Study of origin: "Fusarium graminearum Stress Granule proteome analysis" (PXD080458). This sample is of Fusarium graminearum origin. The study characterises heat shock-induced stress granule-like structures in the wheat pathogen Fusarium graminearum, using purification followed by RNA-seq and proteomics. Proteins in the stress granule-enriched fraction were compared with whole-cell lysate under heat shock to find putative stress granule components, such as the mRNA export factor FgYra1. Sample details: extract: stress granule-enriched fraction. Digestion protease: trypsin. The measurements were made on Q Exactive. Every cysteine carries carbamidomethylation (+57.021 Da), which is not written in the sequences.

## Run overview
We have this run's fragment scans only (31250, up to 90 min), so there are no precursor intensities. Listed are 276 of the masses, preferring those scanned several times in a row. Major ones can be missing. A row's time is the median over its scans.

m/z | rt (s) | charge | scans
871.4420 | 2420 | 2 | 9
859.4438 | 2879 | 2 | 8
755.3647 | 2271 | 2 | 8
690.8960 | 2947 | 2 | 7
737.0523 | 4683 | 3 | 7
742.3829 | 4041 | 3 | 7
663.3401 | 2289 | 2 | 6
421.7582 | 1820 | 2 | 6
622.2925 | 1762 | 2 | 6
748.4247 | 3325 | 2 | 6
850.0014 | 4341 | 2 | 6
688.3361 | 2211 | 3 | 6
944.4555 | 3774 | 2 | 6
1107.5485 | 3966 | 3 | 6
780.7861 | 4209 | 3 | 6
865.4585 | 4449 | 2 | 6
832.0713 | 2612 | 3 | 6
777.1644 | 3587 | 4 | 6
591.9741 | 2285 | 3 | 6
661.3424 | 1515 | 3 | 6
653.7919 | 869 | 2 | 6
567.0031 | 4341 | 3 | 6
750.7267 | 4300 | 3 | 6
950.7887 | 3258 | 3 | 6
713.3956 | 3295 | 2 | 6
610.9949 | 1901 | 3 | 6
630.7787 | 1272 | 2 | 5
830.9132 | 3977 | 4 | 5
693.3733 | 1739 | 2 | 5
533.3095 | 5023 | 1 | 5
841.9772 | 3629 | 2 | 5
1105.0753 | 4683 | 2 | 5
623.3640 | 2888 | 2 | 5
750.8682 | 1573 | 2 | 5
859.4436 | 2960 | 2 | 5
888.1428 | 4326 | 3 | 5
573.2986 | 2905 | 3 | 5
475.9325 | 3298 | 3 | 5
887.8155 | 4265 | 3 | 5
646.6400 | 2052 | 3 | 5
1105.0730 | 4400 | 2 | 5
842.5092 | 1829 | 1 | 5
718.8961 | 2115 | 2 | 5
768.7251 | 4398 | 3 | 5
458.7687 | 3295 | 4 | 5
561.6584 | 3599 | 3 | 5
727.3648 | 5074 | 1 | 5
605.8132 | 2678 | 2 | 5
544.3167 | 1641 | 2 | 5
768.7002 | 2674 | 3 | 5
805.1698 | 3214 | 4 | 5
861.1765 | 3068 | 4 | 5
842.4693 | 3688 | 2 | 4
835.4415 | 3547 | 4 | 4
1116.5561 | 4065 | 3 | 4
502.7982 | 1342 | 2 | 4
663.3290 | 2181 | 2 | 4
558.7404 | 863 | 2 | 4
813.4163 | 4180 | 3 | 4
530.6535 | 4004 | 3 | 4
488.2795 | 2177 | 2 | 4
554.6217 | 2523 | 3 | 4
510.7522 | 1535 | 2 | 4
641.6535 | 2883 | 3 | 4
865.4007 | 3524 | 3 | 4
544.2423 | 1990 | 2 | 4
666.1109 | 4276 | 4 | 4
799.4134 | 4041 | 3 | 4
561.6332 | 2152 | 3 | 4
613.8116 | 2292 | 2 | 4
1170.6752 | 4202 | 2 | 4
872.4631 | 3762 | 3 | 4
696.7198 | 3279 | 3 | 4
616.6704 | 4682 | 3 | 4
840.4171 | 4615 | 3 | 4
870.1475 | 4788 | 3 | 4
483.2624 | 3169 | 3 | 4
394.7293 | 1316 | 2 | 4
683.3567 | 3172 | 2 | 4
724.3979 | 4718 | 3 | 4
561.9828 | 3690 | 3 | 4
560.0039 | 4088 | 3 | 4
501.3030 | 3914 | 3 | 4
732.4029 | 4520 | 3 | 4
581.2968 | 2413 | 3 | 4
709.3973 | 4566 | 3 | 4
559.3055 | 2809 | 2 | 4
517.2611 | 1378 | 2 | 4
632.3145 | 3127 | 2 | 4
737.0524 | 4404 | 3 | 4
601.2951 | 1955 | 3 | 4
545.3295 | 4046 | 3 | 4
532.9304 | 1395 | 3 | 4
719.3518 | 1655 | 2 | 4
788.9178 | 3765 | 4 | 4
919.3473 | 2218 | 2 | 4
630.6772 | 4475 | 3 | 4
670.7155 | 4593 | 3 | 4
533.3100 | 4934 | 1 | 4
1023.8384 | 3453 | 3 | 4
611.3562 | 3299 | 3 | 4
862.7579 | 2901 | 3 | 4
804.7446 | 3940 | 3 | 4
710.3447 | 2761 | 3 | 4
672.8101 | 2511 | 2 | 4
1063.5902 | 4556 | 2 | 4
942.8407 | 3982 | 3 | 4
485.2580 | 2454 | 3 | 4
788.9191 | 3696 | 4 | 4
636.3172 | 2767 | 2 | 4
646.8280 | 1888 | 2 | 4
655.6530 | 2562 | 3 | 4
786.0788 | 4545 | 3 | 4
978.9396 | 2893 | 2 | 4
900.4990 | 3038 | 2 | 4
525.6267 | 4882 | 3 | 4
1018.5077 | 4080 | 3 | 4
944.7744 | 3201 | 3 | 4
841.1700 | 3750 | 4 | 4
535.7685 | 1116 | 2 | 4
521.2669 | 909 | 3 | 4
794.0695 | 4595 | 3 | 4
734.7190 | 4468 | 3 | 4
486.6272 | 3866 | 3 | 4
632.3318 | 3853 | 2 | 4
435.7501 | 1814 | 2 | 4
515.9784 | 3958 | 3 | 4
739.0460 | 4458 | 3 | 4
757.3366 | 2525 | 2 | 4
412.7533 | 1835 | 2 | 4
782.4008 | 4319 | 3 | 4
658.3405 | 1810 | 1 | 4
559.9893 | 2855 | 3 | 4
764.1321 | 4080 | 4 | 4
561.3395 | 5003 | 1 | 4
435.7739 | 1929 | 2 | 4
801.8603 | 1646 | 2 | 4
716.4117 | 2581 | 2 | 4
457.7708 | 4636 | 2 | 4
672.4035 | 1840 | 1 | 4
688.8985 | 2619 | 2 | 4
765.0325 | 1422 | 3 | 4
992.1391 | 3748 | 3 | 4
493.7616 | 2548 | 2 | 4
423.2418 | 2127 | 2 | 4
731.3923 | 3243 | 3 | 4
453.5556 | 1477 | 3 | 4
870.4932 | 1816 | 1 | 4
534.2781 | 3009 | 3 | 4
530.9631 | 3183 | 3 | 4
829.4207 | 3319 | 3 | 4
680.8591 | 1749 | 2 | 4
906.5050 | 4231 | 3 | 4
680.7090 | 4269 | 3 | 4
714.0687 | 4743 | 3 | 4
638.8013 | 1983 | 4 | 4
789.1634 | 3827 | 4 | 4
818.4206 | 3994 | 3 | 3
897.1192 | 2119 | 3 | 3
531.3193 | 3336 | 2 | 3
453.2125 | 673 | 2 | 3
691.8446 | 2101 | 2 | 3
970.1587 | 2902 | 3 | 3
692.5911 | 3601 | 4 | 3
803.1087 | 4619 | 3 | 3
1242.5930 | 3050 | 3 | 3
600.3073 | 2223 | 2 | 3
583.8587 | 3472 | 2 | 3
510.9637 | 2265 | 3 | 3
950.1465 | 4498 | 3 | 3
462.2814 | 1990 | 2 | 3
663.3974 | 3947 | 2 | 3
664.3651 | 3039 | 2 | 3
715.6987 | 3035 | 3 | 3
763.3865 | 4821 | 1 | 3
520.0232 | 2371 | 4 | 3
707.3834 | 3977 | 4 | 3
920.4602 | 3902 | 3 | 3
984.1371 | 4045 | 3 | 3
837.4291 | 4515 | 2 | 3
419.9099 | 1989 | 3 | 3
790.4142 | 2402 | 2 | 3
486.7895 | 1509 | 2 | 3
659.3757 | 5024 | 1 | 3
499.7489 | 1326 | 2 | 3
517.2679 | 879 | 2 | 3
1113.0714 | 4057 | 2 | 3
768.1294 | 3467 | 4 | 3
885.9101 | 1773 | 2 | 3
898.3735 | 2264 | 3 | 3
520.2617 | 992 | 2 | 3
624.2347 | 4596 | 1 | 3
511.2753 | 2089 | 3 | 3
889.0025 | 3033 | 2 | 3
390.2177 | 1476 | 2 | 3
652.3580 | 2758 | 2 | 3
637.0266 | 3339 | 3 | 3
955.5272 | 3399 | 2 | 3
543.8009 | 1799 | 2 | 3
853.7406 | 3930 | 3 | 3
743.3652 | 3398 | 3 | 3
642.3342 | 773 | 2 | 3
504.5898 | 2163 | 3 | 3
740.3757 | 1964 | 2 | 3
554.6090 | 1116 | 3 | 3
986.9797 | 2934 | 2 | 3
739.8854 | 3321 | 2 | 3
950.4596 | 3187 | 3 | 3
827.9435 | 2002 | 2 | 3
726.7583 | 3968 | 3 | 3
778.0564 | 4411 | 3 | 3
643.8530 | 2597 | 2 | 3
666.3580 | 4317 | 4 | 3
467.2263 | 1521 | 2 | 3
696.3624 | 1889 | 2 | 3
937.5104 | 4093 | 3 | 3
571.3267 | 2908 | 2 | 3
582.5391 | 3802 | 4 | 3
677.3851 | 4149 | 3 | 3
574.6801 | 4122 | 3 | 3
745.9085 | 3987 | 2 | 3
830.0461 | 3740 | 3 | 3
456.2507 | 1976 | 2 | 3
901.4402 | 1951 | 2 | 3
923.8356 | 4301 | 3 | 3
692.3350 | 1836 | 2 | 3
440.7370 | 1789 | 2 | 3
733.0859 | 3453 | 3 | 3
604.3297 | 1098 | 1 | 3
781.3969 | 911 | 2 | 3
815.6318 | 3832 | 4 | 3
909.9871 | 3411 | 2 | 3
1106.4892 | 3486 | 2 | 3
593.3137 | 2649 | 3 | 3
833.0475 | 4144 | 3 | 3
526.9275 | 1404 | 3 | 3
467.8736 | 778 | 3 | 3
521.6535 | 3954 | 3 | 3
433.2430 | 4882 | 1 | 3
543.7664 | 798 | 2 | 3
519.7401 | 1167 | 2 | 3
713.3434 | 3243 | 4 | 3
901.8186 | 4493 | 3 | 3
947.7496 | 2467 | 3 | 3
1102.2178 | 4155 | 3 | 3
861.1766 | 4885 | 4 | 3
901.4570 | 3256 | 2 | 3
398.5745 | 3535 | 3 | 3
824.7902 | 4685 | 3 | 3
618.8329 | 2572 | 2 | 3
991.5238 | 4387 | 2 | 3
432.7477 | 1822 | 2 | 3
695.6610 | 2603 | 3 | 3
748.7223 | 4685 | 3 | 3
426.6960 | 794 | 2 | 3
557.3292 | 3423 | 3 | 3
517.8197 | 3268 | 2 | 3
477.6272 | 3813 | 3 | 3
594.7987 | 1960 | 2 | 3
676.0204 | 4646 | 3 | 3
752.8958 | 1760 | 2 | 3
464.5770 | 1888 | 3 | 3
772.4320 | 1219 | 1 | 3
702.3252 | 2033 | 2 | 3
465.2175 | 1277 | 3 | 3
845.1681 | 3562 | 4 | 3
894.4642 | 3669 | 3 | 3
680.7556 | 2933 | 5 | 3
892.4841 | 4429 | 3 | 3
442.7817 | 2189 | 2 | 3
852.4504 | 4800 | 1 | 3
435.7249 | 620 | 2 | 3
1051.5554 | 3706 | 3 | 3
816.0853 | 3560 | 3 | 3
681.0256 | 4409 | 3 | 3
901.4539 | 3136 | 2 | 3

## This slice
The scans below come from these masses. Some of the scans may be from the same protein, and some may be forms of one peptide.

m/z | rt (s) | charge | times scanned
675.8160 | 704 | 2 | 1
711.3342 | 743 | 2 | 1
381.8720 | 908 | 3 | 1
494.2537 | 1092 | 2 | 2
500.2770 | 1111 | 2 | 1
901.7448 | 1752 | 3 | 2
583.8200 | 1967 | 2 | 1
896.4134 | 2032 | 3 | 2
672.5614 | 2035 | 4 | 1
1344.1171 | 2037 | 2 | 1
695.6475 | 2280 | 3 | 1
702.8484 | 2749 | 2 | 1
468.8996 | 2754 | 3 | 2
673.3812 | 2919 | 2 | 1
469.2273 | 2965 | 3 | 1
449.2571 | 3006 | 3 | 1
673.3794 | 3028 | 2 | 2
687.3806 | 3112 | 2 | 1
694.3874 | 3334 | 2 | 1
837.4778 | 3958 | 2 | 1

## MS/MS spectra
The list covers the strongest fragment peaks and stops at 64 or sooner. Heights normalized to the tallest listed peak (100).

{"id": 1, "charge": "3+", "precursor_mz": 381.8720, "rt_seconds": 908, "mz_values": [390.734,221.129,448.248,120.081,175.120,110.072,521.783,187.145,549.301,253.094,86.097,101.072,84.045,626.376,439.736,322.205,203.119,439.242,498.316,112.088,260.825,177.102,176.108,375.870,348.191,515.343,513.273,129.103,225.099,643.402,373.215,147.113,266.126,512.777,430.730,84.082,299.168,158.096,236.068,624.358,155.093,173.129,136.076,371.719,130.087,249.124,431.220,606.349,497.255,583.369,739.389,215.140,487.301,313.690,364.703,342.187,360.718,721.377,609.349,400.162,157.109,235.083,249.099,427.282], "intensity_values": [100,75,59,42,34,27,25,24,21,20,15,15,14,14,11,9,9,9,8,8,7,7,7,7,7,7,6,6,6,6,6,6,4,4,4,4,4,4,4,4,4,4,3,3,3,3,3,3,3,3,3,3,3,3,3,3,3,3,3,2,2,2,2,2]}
Putative peptide: TFDHQALRR [99%]
Matched peaks: 84.045: Imm-Q-NH3, 86.097: Imm-L/I, 101.072: Imm-Q, 110.072: Imm-H, 112.088: Imm-R-NH3, 120.081: Imm-F, 157.109: y1-H2O, 158.096: y1-NH3, 175.120: y1, 221.129: a2, 225.099: internal DH-CO, 249.124: b2, 253.094: internal DH, 260.825: y6^3, 266.126: internal HQ, 299.168: y7^3, 313.690: y5-NH3^2, 322.205: y5^2, 348.191: y8^3, 375.870: precursor-H2O^3, 390.734: y6^2, 400.162: internal FDH, 427.282: y3-NH3, 439.242: y7-H2O^2, 439.736: y7-NH3^2, 448.248: y7^2, 498.316: y4-NH3, 512.777: y8-H2O^2, 513.273: y8-NH3^2, 515.343: y4, 521.783: y8^2, 626.376: y5-NH3, 643.402: y5

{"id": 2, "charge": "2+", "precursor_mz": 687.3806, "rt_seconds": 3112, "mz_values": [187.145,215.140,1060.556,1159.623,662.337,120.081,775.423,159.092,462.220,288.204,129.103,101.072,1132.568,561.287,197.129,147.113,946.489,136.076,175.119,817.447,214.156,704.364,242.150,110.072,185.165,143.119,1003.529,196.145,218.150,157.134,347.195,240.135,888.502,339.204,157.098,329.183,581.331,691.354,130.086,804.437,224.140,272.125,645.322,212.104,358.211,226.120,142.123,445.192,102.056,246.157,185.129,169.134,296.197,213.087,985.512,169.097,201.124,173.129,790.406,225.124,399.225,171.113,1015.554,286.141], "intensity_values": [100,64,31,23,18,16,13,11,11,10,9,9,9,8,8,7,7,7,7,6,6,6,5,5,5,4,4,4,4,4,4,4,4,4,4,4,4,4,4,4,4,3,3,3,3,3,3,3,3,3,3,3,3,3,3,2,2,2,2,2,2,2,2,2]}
Putative peptide: TLVGS(+27.99)ILTVDEAK [90%]
Matched peaks: 102.056: Imm-E, 129.103: y1-H2O, 130.086: y1-NH3, 147.113: y1, 157.098: internal VG, 187.145: a2, 197.129: b2-H2O, 201.124: y2-NH3, 215.140: b2, 218.150: y2, 272.125: internal VGS(+27.99), 286.141: internal GS(+27.99)I, 296.197: b3-H2O, 329.183: y3-H2O, 347.195: y3, 399.225: internal GS(+27.99)IL, 445.192: y4-NH3, 462.220: y4, 561.287: y5, 581.331: b6-H2O, 662.337: y6, 775.423: y7, 888.502: y8, 1003.529: y9, 1060.556: y10, 1159.623: y11

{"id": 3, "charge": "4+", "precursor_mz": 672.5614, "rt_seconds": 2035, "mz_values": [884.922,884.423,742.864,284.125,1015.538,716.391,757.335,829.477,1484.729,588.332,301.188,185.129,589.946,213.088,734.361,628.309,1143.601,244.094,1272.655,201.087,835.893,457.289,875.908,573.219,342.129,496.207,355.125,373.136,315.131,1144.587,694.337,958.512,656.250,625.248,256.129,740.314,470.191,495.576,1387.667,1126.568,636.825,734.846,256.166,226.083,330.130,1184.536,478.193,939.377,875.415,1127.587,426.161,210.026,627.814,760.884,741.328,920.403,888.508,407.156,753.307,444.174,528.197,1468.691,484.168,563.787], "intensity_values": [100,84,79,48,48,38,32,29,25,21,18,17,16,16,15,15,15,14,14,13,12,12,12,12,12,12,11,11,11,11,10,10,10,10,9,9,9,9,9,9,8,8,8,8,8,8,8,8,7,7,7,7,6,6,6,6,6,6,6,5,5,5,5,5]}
Putative peptide: ALAEENEYPGEPDEQGEIQMRPGK [99%]
Matched peaks: 185.129: b2, 201.087: internal AE, 213.088: internal PD, 226.083: internal EN-H2O, 244.094: internal EN, 256.166: b3, 284.125: internal PGE, 301.188: y3, 315.131: internal EQG, 330.130: internal AEE, 342.129: internal EPD, 355.125: internal EEN-H2O, 373.136: internal EEN, 407.156: internal NEY, 444.174: internal AEEN, 457.289: y4, 470.191: internal PDEQ, 495.576: y13^3, 496.207: internal PGEPD, 563.787: y10-NH3^2, 588.332: y5, 589.946: y16^3, 625.248: internal PGEPDE, 627.814: y11-H2O^2, 628.309: y11-NH3^2, 636.825: y11^2, 656.250: internal PDEQGE, 694.337: y12^2, 716.391: y6, 734.361: y13-NH3^2, 740.314: b7-NH3, 742.864: y13^2, 757.335: b7, 829.477: y7, 835.893: y15^2, 875.415: y16-H2O^2, 875.908: y16-NH3^2, 884.423: y16^2, 884.922: y16^2 M+1, 920.403: b8, 958.512: y8, 1015.538: y9, 1126.568: y10-NH3, 1143.601: y10, 1272.655: y11, 1387.667: y12, 1484.729: y13

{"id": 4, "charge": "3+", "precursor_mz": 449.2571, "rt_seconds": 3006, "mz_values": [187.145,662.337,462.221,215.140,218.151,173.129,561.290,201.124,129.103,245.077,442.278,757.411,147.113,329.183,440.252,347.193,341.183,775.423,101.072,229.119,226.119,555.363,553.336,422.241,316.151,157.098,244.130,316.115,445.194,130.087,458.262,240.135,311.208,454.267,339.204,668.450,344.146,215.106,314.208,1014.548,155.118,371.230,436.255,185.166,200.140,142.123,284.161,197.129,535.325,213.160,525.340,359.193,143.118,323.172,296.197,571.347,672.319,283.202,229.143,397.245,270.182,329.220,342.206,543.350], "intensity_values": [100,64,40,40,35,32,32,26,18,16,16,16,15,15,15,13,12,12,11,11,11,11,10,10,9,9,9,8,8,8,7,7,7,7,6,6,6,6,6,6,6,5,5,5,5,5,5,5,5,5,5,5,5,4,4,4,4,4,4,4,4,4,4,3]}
Against scan 2, the neutral mass is about 28.00 Da lighter. Recurring here: scan 2's b2, y1, y2, y3, y4, y5, y6 and y7.
Putative peptide: TLVGSILTVDEAK [99%]
Matched peaks: 129.103: y1-H2O, 130.087: y1-NH3, 147.113: y1, 157.098: internal VG, 185.166: internal LV-CO, 187.145: a2, 197.129: b2-H2O, 200.140: y2-H2O, 201.124: y2-NH3, 213.160: internal LV, 215.140: b2, 218.151: y2, 226.119: internal VGS-H2O, 244.130: internal VGS, 245.077: internal DE, 270.182: internal LVG, 296.197: b3-H2O, 314.208: b3, 316.115: internal DEA, 316.151: internal TVD, 329.183: y3-H2O, 344.146: internal VDE, 347.193: y3, 371.230: b4, 440.252: b5-H2O, 445.194: y4-NH3, 458.262: b5, 462.221: y4, 543.350: a6, 553.336: b6-H2O, 561.290: y5, 571.347: b6, 662.337: y6, 757.411: y7-H2O, 775.423: y7, 1014.548: y10-H2O
Likely co-fragmented peptide: DLILPIGR, 2+, precursor 448.78. Ions: 229.119: b2, 342.206: b3, 442.278: y4, 555.363: y5, 668.450: y6

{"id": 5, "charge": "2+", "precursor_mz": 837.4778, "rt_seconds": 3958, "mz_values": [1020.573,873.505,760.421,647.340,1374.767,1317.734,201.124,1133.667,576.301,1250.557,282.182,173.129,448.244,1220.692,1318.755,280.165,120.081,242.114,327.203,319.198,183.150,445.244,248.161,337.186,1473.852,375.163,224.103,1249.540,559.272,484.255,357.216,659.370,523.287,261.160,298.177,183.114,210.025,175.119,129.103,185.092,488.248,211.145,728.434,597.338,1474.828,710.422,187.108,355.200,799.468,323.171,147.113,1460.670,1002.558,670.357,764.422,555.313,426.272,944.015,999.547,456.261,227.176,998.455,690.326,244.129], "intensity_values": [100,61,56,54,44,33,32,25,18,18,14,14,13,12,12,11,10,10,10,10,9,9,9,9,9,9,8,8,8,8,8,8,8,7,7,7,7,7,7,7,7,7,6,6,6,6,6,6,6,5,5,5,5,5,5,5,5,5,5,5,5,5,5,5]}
Putative peptide: ISVGPSLFLLAQEATK [99%]
Matched peaks: 120.081: Imm-F, 129.103: y1-H2O, 147.113: y1, 173.129: a2, 183.114: b2-H2O, 185.092: internal PS, 187.108: internal SV, 201.124: b2, 224.103: internal GPS-H2O, 227.176: internal LL, 242.114: internal GPS, 244.129: internal SVG, 248.161: y2, 261.160: internal LF, 280.165: internal PSL-H2O, 282.182: b3-H2O, 298.177: internal PSL, 319.198: y3, 355.200: internal GPSL, 357.216: b4, 426.272: internal LLAQ, 445.244: internal PSLF, 448.244: y4, 523.287: b6-H2O, 559.272: y5-NH3, 576.301: y5, 647.340: y6, 659.370: y12^2, 760.421: y7, 873.505: y8, 1002.558: y9-H2O, 1020.573: y9, 1133.667: y10, 1220.692: y11, 1317.734: y12, 1374.767: y13

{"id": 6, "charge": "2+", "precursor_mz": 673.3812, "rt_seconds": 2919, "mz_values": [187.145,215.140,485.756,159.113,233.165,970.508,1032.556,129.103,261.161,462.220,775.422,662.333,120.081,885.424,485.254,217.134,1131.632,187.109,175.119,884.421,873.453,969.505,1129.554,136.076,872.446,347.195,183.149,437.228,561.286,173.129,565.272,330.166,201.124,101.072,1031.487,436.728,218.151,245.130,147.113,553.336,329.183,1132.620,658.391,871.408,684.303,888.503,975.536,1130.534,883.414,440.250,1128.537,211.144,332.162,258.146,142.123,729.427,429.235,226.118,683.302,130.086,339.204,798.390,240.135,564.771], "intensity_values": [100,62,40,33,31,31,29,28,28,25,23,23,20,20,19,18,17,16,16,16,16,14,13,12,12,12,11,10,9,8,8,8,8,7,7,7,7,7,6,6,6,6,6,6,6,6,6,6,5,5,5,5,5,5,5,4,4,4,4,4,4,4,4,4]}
Same neutral mass as scan 4, at another charge. The peaks in common include that scan's b2, y1, y2, y3, y4, y5, y6 and y7.
Putative peptide: TLVGSILTVDEAK [99%]
Matched peaks: 129.103: y1-H2O, 130.086: y1-NH3, 147.113: y1, 187.145: a2, 201.124: y2-NH3, 215.140: b2, 218.151: y2, 240.135: internal GSI-H2O, 258.146: internal GSI, 329.183: y3-H2O, 330.166: y3-NH3, 347.195: y3, 429.235: internal LTVD, 440.250: b5-H2O, 462.220: y4, 553.336: b6-H2O, 561.286: y5, 662.333: y6, 775.422: y7, 888.503: y8, 975.536: y9, 1032.556: y10, 1131.632: y11

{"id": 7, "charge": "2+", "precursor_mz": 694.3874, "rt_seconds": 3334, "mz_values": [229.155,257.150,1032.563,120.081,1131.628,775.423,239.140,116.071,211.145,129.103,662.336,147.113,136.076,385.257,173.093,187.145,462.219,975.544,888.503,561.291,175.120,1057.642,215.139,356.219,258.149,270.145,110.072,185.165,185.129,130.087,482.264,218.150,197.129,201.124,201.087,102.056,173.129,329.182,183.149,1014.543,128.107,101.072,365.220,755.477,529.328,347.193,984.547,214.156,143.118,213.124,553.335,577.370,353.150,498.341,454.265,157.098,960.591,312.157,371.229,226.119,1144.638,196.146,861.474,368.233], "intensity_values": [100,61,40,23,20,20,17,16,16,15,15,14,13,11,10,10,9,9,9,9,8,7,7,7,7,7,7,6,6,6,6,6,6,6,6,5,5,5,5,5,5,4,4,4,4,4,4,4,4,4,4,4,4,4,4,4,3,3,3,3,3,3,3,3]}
Against scan 4, the neutral mass is about 42.01 Da heavier. Recurring here: scan 4's y1, y2, y3, y4, y5, y6 and y7. Moved by the same mass: that scan's b2 to 257.150, b3 to 356.219.
Putative peptide: (+42.01)-TLVGSILTVDEAK [75%]
Matched peaks: 102.056: Imm-E, 116.071: a1, 129.103: y1-H2O, 130.087: y1-NH3, 147.113: y1, 157.098: internal VG, 173.093: internal EA-CO, 187.145: internal LT-CO, 197.129: internal LT-H2O, 201.087: internal EA, 201.124: y2-NH3, 215.139: internal LT, 218.150: y2, 229.155: a2, 239.140: b2-H2O, 257.150: b2, 329.182: y3-H2O, 347.193: y3, 356.219: b3, 371.229: internal GSIL, 462.219: y4, 482.264: b5-H2O, 561.291: y5, 662.336: y6, 775.423: y7, 888.503: y8, 975.544: y9, 1014.543: y10-H2O, 1032.563: y10, 1131.628: y11

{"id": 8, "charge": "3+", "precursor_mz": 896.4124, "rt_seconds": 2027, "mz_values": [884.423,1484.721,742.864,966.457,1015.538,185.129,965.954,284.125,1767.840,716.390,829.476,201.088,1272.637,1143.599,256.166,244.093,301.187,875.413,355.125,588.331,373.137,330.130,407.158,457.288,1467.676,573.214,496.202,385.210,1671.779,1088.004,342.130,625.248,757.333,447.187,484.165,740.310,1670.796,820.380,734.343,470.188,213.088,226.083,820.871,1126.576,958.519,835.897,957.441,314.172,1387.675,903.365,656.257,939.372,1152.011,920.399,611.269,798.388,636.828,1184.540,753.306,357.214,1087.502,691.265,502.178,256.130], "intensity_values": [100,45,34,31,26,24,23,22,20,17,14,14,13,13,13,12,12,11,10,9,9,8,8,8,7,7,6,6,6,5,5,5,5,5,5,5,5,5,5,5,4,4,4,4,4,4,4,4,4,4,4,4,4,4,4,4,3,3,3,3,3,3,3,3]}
Same neutral mass as scan 3, at another charge and at about the same time. The peaks in common include scan 3's y10, y11, y11^2, y12, y13, y13^2, y15^2 and y16^2.
Putative peptide: ALAEENEYPGEPDEQGEIQMRPGK [99%]
Matched peaks: 185.129: b2, 201.088: internal AE, 213.088: internal PD, 226.083: internal EN-H2O, 244.093: internal EN, 256.166: b3, 284.125: internal PGE, 301.187: y3, 314.172: internal LAE, 330.130: internal AEE, 342.130: internal EPD, 355.125: internal EEN-H2O, 357.214: a4, 373.137: internal EEN, 385.210: b4, 407.158: internal NEY, 447.187: internal EYPG, 457.288: y4, 470.188: internal PDEQ, 496.202: internal PGEPD, 502.178: internal EENE, 588.331: y5, 611.269: b6-NH3, 625.248: internal PGEPDE, 636.828: y11^2, 656.257: internal PDEQGE, 716.390: y6, 734.343: y13-NH3^2, 740.310: b7-NH3, 742.864: y13^2, 757.333: b7, 798.388: y14-H2O^2, 829.476: y7, 835.897: y15^2, 875.413: y16-H2O^2, 884.423: y16^2, 920.399: b8, 957.441: y17-NH3^2, 958.519: y8, 965.954: y17^2, 966.457: y17^2 M+1, 1015.538: y9, 1087.502: y19^2, 1088.004: y19^2 M+1, 1126.576: y10-NH3, 1143.599: y10, 1152.011: y20^2, 1272.637: y11, 1387.675: y12, 1484.721: y13, 1670.796: y15, 1767.840: y16

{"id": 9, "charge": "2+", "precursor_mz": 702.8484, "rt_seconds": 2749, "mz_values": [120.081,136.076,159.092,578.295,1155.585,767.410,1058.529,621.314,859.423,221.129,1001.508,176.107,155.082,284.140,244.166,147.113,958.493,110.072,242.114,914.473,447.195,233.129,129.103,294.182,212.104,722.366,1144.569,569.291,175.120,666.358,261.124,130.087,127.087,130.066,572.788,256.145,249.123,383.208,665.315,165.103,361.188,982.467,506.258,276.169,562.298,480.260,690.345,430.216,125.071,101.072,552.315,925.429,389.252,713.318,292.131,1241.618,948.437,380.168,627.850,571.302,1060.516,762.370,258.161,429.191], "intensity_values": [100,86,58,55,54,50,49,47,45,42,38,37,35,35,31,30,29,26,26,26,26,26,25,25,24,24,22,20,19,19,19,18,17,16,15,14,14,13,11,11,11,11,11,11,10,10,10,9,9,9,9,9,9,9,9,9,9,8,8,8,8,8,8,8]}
Putative peptide: YPWVHNQWFK [99%]
Matched peaks: 101.072: Imm-Q, 110.072: Imm-H, 120.081: Imm-F, 129.103: y1-H2O, 130.087: y1-NH3, 136.076: Imm-Y, 147.113: y1, 159.092: Imm-W, 233.129: a2, 256.145: internal PW-CO, 261.124: b2, 276.169: y2-H2O, 284.140: internal PW, 294.182: y2, 380.168: internal HNQ, 383.208: internal PWV, 429.191: b3-H2O, 430.216: y6^2, 480.260: y3, 572.788: y8^2, 621.314: y9^2, 665.315: b5-H2O, 722.366: y5, 762.370: internal PWVHNQ, 859.423: y6, 925.429: b7, 958.493: y7, 1144.569: y8, 1241.618: y9

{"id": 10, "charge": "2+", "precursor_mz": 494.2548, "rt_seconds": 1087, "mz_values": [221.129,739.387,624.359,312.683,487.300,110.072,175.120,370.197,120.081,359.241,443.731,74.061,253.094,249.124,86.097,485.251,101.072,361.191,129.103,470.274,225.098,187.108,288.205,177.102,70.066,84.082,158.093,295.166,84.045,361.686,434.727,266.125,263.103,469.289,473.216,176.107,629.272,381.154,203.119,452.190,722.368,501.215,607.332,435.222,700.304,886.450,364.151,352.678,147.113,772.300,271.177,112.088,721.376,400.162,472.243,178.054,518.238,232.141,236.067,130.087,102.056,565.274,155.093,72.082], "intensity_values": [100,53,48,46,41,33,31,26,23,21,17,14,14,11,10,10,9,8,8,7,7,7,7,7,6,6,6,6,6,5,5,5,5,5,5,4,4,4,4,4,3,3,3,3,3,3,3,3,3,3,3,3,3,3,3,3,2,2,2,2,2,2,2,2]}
Against scan 1, this peptide measures about 156.10 Da lighter. Recurring here: that scan's b2 and y1. Shifted by that mass, divided by the ion's charge: that scan's y4 to 359.241 (y3 here), y5 to 487.300 (y4 here), y6^2 to 312.683 (y5^2 here), y7^2 to 370.197 (y6^2 here), y8^2 to 443.731 (y7^2 here).
Putative peptide: TFDHQALR [99%]
Matched peaks: 74.061: a1, 84.045: Imm-Q-NH3, 86.097: Imm-L/I, 101.072: Imm-Q, 110.072: Imm-H, 112.088: Imm-R-NH3, 120.081: Imm-F, 158.093: y1-NH3, 175.120: y1, 221.129: a2, 225.098: internal DH-CO, 249.124: b2, 253.094: internal DH, 263.103: internal FD, 266.125: internal HQ, 271.177: y2-NH3, 288.205: y2, 312.683: y5^2, 359.241: y3, 361.191: y6-H2O^2, 361.686: y6-NH3^2, 364.151: b3, 370.197: y6^2, 381.154: internal DHQ, 400.162: internal FDH, 434.727: y7-H2O^2, 435.222: y7-NH3^2, 443.731: y7^2, 452.190: internal DHQA, 469.289: y4-H2O, 470.274: y4-NH3, 473.216: a4, 485.251: precursor-H2O^2, 487.300: y4, 501.215: b4, 607.332: y5-NH3, 624.359: y5, 629.272: b5, 700.304: b6, 721.376: y6-H2O, 739.387: y6, 886.450: y7

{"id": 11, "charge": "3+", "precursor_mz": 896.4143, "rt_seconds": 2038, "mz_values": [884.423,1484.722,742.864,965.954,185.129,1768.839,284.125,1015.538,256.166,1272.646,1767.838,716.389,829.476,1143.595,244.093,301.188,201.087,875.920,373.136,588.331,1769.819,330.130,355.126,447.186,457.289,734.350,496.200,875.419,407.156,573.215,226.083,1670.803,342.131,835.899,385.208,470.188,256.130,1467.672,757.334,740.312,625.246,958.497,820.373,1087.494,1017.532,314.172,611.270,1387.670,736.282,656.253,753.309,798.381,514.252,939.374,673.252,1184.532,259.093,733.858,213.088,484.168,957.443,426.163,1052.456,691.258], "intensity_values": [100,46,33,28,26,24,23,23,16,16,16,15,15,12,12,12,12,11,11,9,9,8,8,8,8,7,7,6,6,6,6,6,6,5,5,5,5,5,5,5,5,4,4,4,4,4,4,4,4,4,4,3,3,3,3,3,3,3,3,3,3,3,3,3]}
Same neutral mass as scan 3, in a different charge state and at about the same time. The peaks in common include scan 3's y9, y10, y11, y12, y13, y13^2, y15^2 and y16^2.
Putative peptide: ALAEENEYPGEPDEQGEIQMRPGK [99%]
Matched peaks: 185.129: b2, 201.087: internal AE, 213.088: internal PD, 226.083: internal EN-H2O, 244.093: internal EN, 256.166: b3, 259.093: internal EE, 284.125: internal PGE, 301.188: y3, 314.172: internal LAE, 330.130: internal AEE, 342.131: internal EPD, 355.126: internal EEN-H2O, 373.136: internal EEN, 385.208: b4, 407.156: internal NEY, 447.186: internal EYPG, 457.289: y4, 470.188: internal PDEQ, 514.252: b5, 588.331: y5, 611.270: b6-NH3, 625.246: internal PGEPDE, 656.253: internal PDEQGE, 716.389: y6, 733.858: y13-H2O^2, 734.350: y13-NH3^2, 740.312: b7-NH3, 742.864: y13^2, 757.334: b7, 798.381: y14-H2O^2, 829.476: y7, 835.899: y15^2, 875.419: y16-H2O^2, 875.920: y16-H2O^2 M+1, 884.423: y16^2, 957.443: y17-NH3^2, 965.954: y17^2, 1015.538: y9, 1087.494: y19^2, 1143.595: y10, 1272.646: y11, 1387.670: y12, 1484.722: y13, 1767.838: y16, 1768.839: y16 M+1

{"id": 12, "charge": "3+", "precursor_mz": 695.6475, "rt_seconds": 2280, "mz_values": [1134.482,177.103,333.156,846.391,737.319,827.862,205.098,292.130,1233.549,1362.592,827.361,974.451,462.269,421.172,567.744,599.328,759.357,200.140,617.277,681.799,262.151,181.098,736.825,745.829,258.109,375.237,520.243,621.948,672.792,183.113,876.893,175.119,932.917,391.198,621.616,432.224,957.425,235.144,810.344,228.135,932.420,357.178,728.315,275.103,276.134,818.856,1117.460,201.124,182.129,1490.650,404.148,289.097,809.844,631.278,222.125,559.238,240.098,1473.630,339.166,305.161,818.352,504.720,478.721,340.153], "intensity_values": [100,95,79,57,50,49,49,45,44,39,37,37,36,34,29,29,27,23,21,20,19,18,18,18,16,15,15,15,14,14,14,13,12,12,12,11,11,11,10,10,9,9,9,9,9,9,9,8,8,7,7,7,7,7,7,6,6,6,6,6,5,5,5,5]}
Putative peptide: GFQVYQEVCQSCHSLSR [99%]
Matched peaks: 175.119: y1, 177.103: a2, 183.113: internal SL-H2O, 200.140: internal QV-CO, 201.124: internal SL, 205.098: b2, 228.135: internal QV, 240.098: internal QE-H2O, 258.109: internal QE, 262.151: y2, 276.134: internal FQ, 289.097: internal CQ, 292.130: internal YQ, 305.161: a3, 333.156: b3, 339.166: internal QEV-H2O, 357.178: internal QEV, 375.237: y3, 391.198: internal QVY, 421.172: internal YQE, 432.224: b4, 462.269: y4, 478.721: y8-H2O^2, 520.243: internal VYQE, 567.744: y9^2, 599.328: y5, 617.277: y10^2, 672.792: y11-H2O^2, 681.799: y11^2, 736.825: y12-H2O^2, 737.319: y12-NH3^2, 745.829: y12^2, 759.357: y6, 818.352: y13-H2O^2, 818.856: y13-NH3^2, 827.361: y13^2, 827.862: y13^2 M+1, 846.391: y7, 876.893: y14^2, 932.420: y15-NH3^2, 932.917: y15-NH3^2 M+1, 957.425: y8-NH3, 974.451: y8, 1117.460: y9-NH3, 1134.482: y9, 1233.549: y10, 1362.592: y11, 1473.630: y12-NH3, 1490.650: y12

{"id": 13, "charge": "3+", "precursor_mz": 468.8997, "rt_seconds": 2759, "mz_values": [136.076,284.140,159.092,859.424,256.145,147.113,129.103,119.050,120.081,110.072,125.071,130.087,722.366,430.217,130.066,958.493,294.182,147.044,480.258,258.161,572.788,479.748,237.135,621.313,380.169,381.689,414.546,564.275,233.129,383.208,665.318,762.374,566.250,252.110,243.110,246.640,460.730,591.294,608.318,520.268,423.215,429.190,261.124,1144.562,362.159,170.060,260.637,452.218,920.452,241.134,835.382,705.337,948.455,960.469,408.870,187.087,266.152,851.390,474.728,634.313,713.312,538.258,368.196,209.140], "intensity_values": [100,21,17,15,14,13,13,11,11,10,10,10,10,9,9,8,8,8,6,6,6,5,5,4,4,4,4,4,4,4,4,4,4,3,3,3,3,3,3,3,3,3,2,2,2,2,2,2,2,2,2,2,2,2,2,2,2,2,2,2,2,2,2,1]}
The same neutral mass as scan 9, at another charge and at about the same time. The peaks in common include scan 9's y3, y5, y6, y6^2, y7, y8, y8^2 and y9^2.
Putative peptide: YPWVHNQWFK [99%]
Matched peaks: 110.072: Imm-H, 120.081: Imm-F, 129.103: y1-H2O, 130.087: y1-NH3, 136.076: Imm-Y, 147.113: y1, 159.092: Imm-W, 209.140: internal VH-CO, 233.129: a2, 237.135: internal VH, 243.110: b2-H2O, 252.110: internal HN, 256.145: internal PW-CO, 261.124: b2, 284.140: internal PW, 294.182: y2, 380.169: internal HNQ, 383.208: internal PWV, 414.546: y9^3, 423.215: internal WVH, 429.190: b3-H2O, 430.217: y6^2, 479.748: y7^2, 480.258: y3, 520.268: internal PWVH, 564.275: y8-NH3^2, 566.250: internal HNQW, 572.788: y8^2, 591.294: y4-NH3, 608.318: y4, 621.313: y9^2, 634.313: internal PWVHN, 665.318: b5-H2O, 705.337: y5-NH3, 722.366: y5, 762.374: internal PWVHNQ, 859.424: y6, 958.493: y7, 1144.562: y8

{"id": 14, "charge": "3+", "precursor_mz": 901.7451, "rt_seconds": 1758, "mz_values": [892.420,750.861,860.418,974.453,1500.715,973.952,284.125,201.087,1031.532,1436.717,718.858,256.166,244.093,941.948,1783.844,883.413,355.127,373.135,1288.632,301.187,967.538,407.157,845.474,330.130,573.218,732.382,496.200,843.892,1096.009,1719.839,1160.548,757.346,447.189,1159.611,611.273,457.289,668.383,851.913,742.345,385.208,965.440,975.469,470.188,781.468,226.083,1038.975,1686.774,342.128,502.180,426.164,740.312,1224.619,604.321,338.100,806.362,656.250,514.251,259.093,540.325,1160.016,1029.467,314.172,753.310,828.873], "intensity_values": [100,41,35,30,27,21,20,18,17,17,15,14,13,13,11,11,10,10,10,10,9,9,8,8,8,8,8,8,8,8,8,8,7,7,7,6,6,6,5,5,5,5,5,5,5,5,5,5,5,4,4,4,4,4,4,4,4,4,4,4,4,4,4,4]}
Relative to scan 11, this peptide measures about 15.99 Da heavier. Shared peaks include that scan's b3, b4, b5, y3 and y4. Shifted by that mass: that scan's y5 to 604.321, y6 to 732.382, y7 to 845.474, y9 to 1031.532, y11 to 1288.632.
Putative peptide: ALAEENEYPGEPDEQGEIQM(+15.99)RPGK [99%]
Matched peaks: 201.087: internal AE, 226.083: internal EN-H2O, 244.093: internal EN, 256.166: b3, 259.093: internal EE, 284.125: internal PGE, 301.187: y3, 314.172: internal LAE, 330.130: internal AEE, 342.128: internal EPD, 355.127: internal EEN-H2O, 373.135: internal EEN, 385.208: b4, 407.157: internal NEY, 447.189: internal EYPG, 457.289: y4, 470.188: internal PDEQ, 502.180: internal EENE, 514.251: b5, 540.325: y5-CH4SO, 604.321: y5, 611.273: b6-NH3, 656.250: internal PDEQGE, 668.383: y6-CH4SO, 718.858: y13-CH4SO^2, 732.382: y6, 740.312: b7-NH3, 742.345: y13-NH3^2, 750.861: y13^2, 781.468: y7-CH4SO, 843.892: y15^2, 845.474: y7, 860.418: y16-CH4SO^2, 883.413: y16-H2O^2, 892.420: y16^2, 941.948: y17-CH4SO^2, 965.440: y17-NH3^2, 967.538: y9-CH4SO, 973.952: y17^2, 974.453: y17^2 M+1, 1029.467: y18-H2O^2, 1031.532: y9, 1160.016: y20^2, 1288.632: y11, 1436.717: y13-CH4SO, 1500.715: y13, 1686.774: y15, 1719.839: y16-CH4SO, 1783.844: y16

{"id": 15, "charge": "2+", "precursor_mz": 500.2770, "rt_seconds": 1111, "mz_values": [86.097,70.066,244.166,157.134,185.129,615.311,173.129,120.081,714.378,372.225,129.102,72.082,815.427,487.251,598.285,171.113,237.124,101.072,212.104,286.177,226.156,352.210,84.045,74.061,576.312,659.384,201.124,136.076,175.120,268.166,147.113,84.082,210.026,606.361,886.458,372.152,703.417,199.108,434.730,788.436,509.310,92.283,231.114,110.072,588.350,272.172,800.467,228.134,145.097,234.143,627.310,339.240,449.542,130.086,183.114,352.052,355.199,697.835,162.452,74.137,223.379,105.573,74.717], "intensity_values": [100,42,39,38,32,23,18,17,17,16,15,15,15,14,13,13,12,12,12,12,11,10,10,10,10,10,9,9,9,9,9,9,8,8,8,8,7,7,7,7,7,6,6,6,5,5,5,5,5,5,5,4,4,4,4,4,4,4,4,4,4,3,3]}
Putative peptide: none found

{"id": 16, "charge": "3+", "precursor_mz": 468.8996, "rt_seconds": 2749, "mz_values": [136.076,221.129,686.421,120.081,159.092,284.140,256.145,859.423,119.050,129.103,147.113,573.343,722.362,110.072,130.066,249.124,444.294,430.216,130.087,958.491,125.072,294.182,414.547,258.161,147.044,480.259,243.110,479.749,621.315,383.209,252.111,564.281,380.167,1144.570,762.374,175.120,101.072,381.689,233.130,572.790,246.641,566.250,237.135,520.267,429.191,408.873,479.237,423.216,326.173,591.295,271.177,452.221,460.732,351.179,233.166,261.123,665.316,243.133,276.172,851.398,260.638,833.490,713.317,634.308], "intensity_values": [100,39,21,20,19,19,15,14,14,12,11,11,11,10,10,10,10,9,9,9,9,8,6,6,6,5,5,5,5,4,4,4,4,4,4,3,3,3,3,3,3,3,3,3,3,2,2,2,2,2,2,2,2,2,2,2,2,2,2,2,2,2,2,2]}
The same precursor as scan 13 and at about the same time. Shared peaks include that scan's y6, y6^2, y7, y7^2, y8, y8^2, y9^2 and y9^3.
Putative peptide: YPWVHNQWFK [99%]
Matched peaks: 101.072: Imm-Q, 110.072: Imm-H, 120.081: Imm-F, 129.103: y1-H2O, 130.087: y1-NH3, 136.076: Imm-Y, 147.113: y1, 159.092: Imm-W, 233.130: a2, 237.135: internal VH, 243.110: b2-H2O, 252.111: internal HN, 256.145: internal PW-CO, 261.123: b2, 276.172: y2-H2O, 284.140: internal PW, 294.182: y2, 351.179: internal VHN, 380.167: internal HNQ, 383.209: internal PWV, 414.547: y9^3, 423.216: internal WVH, 429.191: b3-H2O, 430.216: y6^2, 479.237: internal VHNQ, 479.749: y7^2, 480.259: y3, 520.267: internal PWVH, 564.281: y8-NH3^2, 566.250: internal HNQW, 572.790: y8^2, 591.295: y4-NH3, 621.315: y9^2, 634.308: internal PWVHN, 665.316: b5-H2O, 722.362: y5, 762.374: internal PWVHNQ, 859.423: y6, 958.491: y7, 1144.570: y8

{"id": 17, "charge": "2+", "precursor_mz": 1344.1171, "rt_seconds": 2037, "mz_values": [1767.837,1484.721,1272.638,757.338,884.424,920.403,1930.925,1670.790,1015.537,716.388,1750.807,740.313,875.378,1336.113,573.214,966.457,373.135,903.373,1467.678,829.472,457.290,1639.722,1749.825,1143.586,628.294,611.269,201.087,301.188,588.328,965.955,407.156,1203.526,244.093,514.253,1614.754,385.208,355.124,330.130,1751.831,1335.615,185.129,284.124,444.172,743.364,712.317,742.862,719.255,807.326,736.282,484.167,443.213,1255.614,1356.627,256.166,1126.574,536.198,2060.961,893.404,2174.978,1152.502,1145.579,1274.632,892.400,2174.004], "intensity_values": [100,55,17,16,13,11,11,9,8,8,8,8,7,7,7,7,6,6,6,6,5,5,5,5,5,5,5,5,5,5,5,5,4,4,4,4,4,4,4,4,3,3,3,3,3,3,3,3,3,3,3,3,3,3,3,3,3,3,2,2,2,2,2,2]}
The same neutral mass as scan 11, in a different charge state and at about the same time. Recurring here: that scan's y9, y10, y11, y13, y13^2, y16, y16^2 and y17^2.
Putative peptide: ALAEENEYPGEPDEQGEIQMRPGK [99%]
Matched peaks: 185.129: b2, 201.087: internal AE, 244.093: internal EN, 256.166: b3, 284.124: internal PGE, 301.188: y3, 330.130: internal AEE, 355.124: internal EEN-H2O, 373.135: internal EEN, 385.208: b4, 407.156: internal NEY, 443.213: internal LAEE, 444.172: internal AEEN, 457.290: y4, 514.253: b5, 536.198: internal ENEY, 588.328: y5, 611.269: b6-NH3, 628.294: b6, 716.388: y6, 740.313: b7-NH3, 742.862: y13^2, 743.364: y13^2 M+1, 757.338: b7, 829.472: y7, 884.424: y16^2, 903.373: b8-NH3, 920.403: b8, 965.955: y17^2, 966.457: y17^2 M+1, 1015.537: y9, 1126.574: y10-NH3, 1143.586: y10, 1203.526: b11, 1255.614: y11-NH3, 1272.638: y11, 1335.615: precursor-NH3^2, 1336.113: precursor-NH3^2 M+1, 1484.721: y13, 1670.790: y15, 1749.825: y16-H2O, 1750.807: y16-NH3, 1767.837: y16, 2174.004: y19

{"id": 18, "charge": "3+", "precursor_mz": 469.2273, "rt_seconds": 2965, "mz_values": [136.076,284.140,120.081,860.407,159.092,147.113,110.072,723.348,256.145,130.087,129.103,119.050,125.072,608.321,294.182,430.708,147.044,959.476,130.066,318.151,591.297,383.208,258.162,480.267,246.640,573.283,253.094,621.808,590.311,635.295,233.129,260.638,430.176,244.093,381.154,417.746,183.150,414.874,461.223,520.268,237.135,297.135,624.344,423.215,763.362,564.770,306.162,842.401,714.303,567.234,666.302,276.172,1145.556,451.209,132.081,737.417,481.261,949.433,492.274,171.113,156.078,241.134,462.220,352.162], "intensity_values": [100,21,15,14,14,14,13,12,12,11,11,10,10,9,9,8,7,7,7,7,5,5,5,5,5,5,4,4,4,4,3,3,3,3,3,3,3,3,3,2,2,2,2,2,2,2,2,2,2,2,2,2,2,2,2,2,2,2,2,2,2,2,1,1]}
Compared with scan 9, the neutral mass is about 0.98 Da heavier. Shared peaks include that scan's y1, y2 and y3. Moved by the same mass, divided by the ion's charge: scan 9's y5 to 723.348, y6 to 860.407, y6^2 to 430.708, y7 to 959.476, y8 to 1145.556.
Putative peptide: YPWVHN(+0.98)QWFK [99%]
Matched peaks: 110.072: Imm-H, 120.081: Imm-F, 129.103: y1-H2O, 130.087: y1-NH3, 136.076: Imm-Y, 147.113: y1, 159.092: Imm-W, 233.129: a2, 237.135: internal VH, 244.093: internal N(+0.98)Q, 253.094: internal HN(+0.98), 256.145: internal PW-CO, 276.172: y2-H2O, 284.140: internal PW, 294.182: y2, 352.162: internal VHN(+0.98), 381.154: internal HN(+0.98)Q, 383.208: internal PWV, 414.874: y9^3, 423.215: internal WVH, 430.176: internal N(+0.98)QW, 430.708: y6^2, 480.267: y3, 520.268: internal PWVH, 564.770: y8-NH3^2, 567.234: internal HN(+0.98)QW, 573.283: y8^2, 590.311: y4-H2O, 591.297: y4-NH3, 608.321: y4, 621.808: y9^2, 635.295: internal PWVHN(+0.98), 723.348: y5, 860.407: y6, 959.476: y7, 1145.556: y8

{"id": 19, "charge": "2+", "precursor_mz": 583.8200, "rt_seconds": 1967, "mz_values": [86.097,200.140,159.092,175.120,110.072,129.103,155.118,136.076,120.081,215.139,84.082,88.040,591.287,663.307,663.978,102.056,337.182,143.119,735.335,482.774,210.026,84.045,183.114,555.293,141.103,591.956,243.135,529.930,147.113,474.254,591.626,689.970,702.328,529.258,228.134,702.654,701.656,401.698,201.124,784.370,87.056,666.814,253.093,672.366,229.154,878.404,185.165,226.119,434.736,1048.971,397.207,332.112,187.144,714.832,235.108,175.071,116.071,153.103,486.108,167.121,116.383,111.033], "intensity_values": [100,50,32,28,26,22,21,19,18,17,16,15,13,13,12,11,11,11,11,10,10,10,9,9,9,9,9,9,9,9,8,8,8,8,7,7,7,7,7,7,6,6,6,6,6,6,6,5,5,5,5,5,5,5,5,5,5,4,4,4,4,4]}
Putative peptide: not identified

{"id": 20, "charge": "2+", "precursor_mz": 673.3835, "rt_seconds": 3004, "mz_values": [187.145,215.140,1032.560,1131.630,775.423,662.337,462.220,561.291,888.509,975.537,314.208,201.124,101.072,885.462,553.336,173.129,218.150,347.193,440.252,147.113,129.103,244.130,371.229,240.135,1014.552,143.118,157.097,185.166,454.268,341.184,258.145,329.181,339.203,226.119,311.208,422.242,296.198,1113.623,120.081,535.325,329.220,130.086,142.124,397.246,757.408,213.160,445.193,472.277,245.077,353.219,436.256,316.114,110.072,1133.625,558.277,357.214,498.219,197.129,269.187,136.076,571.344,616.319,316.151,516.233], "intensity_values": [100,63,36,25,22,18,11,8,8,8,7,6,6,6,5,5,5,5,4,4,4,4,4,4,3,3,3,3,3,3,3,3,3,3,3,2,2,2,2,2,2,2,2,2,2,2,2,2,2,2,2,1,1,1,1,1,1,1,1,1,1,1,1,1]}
The same neutral mass as scan 4, in a different charge state and at about the same time. The peaks in common include that scan's b6, y1, y2, y3, y4, y5, y6 and y7.
Putative peptide: TLVGSILTVDEAK [99%]
Matched peaks: 129.103: y1-H2O, 130.086: y1-NH3, 147.113: y1, 157.097: internal VG, 185.166: internal LV-CO, 187.145: a2, 197.129: b2-H2O, 201.124: y2-NH3, 213.160: internal LV, 215.140: b2, 218.150: y2, 226.119: internal VGS-H2O, 240.135: internal GSI-H2O, 244.130: internal VGS, 245.077: internal DE, 258.145: internal GSI, 296.198: b3-H2O, 314.208: b3, 316.114: internal DEA, 316.151: internal TVD, 329.181: y3-H2O, 347.193: y3, 353.219: b4-H2O, 357.214: internal LVGS, 371.229: b4, 440.252: b5-H2O, 445.193: y4-NH3, 462.220: y4, 553.336: b6-H2O, 561.291: y5, 571.344: b6, 662.337: y6, 757.408: y7-H2O, 775.423: y7, 888.509: y8, 975.537: y9, 1014.552: y10-H2O, 1032.560: y10, 1113.623: y11-H2O, 1131.630: y11

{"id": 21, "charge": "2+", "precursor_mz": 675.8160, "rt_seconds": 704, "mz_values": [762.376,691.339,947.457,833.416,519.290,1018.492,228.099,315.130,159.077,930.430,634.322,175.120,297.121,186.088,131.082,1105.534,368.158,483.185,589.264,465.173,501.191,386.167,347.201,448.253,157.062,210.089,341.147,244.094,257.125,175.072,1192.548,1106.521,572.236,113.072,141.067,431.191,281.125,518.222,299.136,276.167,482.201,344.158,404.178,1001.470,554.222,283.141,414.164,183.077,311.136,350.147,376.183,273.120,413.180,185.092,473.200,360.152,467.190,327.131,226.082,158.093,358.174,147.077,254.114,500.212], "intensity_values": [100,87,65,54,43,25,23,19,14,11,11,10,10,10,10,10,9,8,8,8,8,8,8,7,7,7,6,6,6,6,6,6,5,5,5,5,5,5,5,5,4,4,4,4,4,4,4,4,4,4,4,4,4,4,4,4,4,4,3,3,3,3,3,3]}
Putative peptide: ASSSANAAGDATATR [99%]
Matched peaks: 131.082: a2, 141.067: b2-H2O, 147.077: internal SS-CO, 157.062: internal SS-H2O, 158.093: y1-NH3, 159.077: b2, 175.072: internal SS, 175.120: y1, 186.088: internal AN, 228.099: b3-H2O, 244.094: internal AGD, 257.125: internal ANA, 273.120: internal SAN, 276.167: y2, 315.130: b4-H2O, 344.158: internal SANA, 347.201: y3, 360.152: internal SSAN, 376.183: a5, 386.167: b5-H2O, 404.178: b5, 448.253: y4, 500.212: b6-H2O, 501.191: b6-NH3, 518.222: b6, 519.290: y5, 572.236: b7-NH3, 589.264: b7, 634.322: y6, 691.339: y7, 762.376: y8, 833.416: y9, 930.430: y10-NH3, 947.457: y10, 1001.470: y11-NH3, 1018.492: y11, 1105.534: y12, 1192.548: y13

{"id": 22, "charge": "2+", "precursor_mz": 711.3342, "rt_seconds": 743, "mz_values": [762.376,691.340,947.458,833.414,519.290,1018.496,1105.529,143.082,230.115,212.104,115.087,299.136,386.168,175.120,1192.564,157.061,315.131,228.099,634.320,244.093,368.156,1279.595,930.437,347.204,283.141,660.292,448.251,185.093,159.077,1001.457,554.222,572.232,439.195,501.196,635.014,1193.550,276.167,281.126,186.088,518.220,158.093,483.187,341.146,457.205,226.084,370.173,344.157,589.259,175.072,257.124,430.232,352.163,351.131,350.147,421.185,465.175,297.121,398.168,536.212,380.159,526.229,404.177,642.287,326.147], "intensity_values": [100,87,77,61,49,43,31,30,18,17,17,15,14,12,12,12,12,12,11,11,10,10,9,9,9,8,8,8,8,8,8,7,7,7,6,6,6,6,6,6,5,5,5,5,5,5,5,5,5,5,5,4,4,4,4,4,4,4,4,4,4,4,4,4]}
Against scan 21, the neutral mass is about 71.04 Da heavier. Recurring here: scan 21's y6, y7, y8, y9, y10, y11, y12 and y13. Shifted by that mass: that scan's b2 to 230.115 (b3 here), b6 to 589.259 (b7 here), b7 to 660.292 (b8 here).
Putative peptide: AASSSANAAGDATATR [99%]
Matched peaks: 115.087: a2, 143.082: b2, 157.061: internal SS-H2O, 158.093: y1-NH3, 159.077: internal AS, 175.072: internal SS, 175.120: y1, 186.088: internal AN, 212.104: b3-H2O, 230.115: b3, 244.093: internal AGD, 257.124: internal ANA, 276.167: y2, 299.136: b4-H2O, 315.131: internal AAGD, 344.157: internal SANA, 347.204: y3, 386.168: b5-H2O, 404.177: b5, 448.251: y4, 457.205: b6-H2O, 519.290: y5, 572.232: b7-NH3, 589.259: b7, 634.320: y6, 642.287: b8-H2O, 660.292: b8, 691.340: y7, 762.376: y8, 833.414: y9, 930.437: y10-NH3, 947.458: y10, 1018.496: y11, 1105.529: y12, 1192.564: y13, 1279.595: y14

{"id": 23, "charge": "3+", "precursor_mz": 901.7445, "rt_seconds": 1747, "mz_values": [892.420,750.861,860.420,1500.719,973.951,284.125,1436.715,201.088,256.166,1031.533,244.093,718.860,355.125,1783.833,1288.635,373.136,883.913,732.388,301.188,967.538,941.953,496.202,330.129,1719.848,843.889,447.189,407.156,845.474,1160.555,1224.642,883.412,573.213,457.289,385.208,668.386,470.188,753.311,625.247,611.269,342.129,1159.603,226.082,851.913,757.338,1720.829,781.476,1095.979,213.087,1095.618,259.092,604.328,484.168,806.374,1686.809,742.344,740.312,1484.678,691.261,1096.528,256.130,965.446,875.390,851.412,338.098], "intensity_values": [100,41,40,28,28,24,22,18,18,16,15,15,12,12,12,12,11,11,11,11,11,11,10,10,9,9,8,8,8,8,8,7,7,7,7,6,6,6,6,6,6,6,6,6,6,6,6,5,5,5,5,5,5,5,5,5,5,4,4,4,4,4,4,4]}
The same precursor as scan 14 and at about the same time. Shared peaks include that scan's y9, y11, y13, y13^2, y15^2, y16, y16^2 and y17^2.
Putative peptide: ALAEENEYPGEPDEQGEIQM(+15.99)RPGK [99%]
Matched peaks: 201.088: internal AE, 213.087: internal PD, 226.082: internal EN-H2O, 244.093: internal EN, 256.166: b3, 259.092: internal EE, 284.125: internal PGE, 301.188: y3, 330.129: internal AEE, 342.129: internal EPD, 355.125: internal EEN-H2O, 373.136: internal EEN, 385.208: b4, 407.156: internal NEY, 447.189: internal EYPG, 457.289: y4, 470.188: internal PDEQ, 496.202: internal PGEPD, 604.328: y5, 611.269: b6-NH3, 625.247: internal PGEPDE, 668.386: y6-CH4SO, 718.860: y13-CH4SO^2, 732.388: y6, 740.312: b7-NH3, 742.344: y13-NH3^2, 750.861: y13^2, 757.338: b7, 781.476: y7-CH4SO, 806.374: y14-H2O^2, 843.889: y15^2, 845.474: y7, 860.420: y16-CH4SO^2, 883.412: y16-H2O^2, 883.913: y16-NH3^2, 892.420: y16^2, 941.953: y17-CH4SO^2, 965.446: y17-NH3^2, 967.538: y9-CH4SO, 973.951: y17^2, 1031.533: y9, 1159.603: y10, 1224.642: y11-CH4SO, 1288.635: y11, 1436.715: y13-CH4SO, 1500.719: y13, 1783.833: y16

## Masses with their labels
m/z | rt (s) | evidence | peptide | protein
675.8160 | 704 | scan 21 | ASSSANAAGDATATR | quinol--cytochrome-c reductase (A0A4E9DXK9)
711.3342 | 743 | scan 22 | AASSSANAAGDATATR | quinol--cytochrome-c reductase (A0A4E9DXK9)
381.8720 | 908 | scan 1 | TFDHQALRR | quinol--cytochrome-c reductase (A0A4E9DXK9)
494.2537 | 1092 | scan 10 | TFDHQALR | quinol--cytochrome-c reductase (A0A4E9DXK9)
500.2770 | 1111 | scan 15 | not assigned | -
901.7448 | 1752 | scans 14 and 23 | ALAEENEYPGEPDEQGEIQM(+15.99)RPGK | quinol--cytochrome-c reductase (A0A4E9DXK9)
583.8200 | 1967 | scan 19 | not assigned | -
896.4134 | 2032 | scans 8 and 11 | ALAEENEYPGEPDEQGEIQMRPGK | quinol--cytochrome-c reductase (A0A4E9DXK9)
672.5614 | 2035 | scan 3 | ALAEENEYPGEPDEQGEIQMRPGK | quinol--cytochrome-c reductase (A0A4E9DXK9)
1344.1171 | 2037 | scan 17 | ALAEENEYPGEPDEQGEIQMRPGK | quinol--cytochrome-c reductase (A0A4E9DXK9)
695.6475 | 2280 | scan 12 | GFQVYQEVCQSCHSLSR | quinol--cytochrome-c reductase (A0A4E9DXK9)
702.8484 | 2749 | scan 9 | YPWVHNQWFK | quinol--cytochrome-c reductase (A0A4E9DXK9)
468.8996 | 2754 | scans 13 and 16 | YPWVHNQWFK | quinol--cytochrome-c reductase (A0A4E9DXK9)
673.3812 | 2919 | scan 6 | TLVGSILTVDEAK | quinol--cytochrome-c reductase (A0A4E9DXK9)
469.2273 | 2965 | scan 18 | YPWVHN(+0.98)QWFK | quinol--cytochrome-c reductase (A0A4E9DXK9)
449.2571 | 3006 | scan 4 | TLVGSILTVDEAK | quinol--cytochrome-c reductase (A0A4E9DXK9)
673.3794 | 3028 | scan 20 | TLVGSILTVDEAK | quinol--cytochrome-c reductase (A0A4E9DXK9)
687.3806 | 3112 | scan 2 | TLVGS(+27.99)ILTVDEAK | quinol--cytochrome-c reductase (A0A4E9DXK9)
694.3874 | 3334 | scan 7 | (+42.01)-TLVGSILTVDEAK (uncertain) | quinol--cytochrome-c reductase (A0A4E9DXK9), if the peptide is right
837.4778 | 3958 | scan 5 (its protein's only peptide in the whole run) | ISVGPSLFLLAQEATK | Carboxyphosphonoenolpyruvate phosphonomutase-like protein (A0A4E9DV51) (rests on one peptide)

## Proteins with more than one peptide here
- Scans 1, 2, 3, 4, 6, 8, 9, 10, 11, 12, 13, 14, 16, 17, 18, 20, 21, 22 and 23: 8 peptides of quinol--cytochrome-c reductase (FUG_LOCUS145488, A0A4E9DXK9, Gibberella zeae). These scans cover residues 66-81, 123-158 and 163-199 of its 361 residues. Scan 7 may belong here too.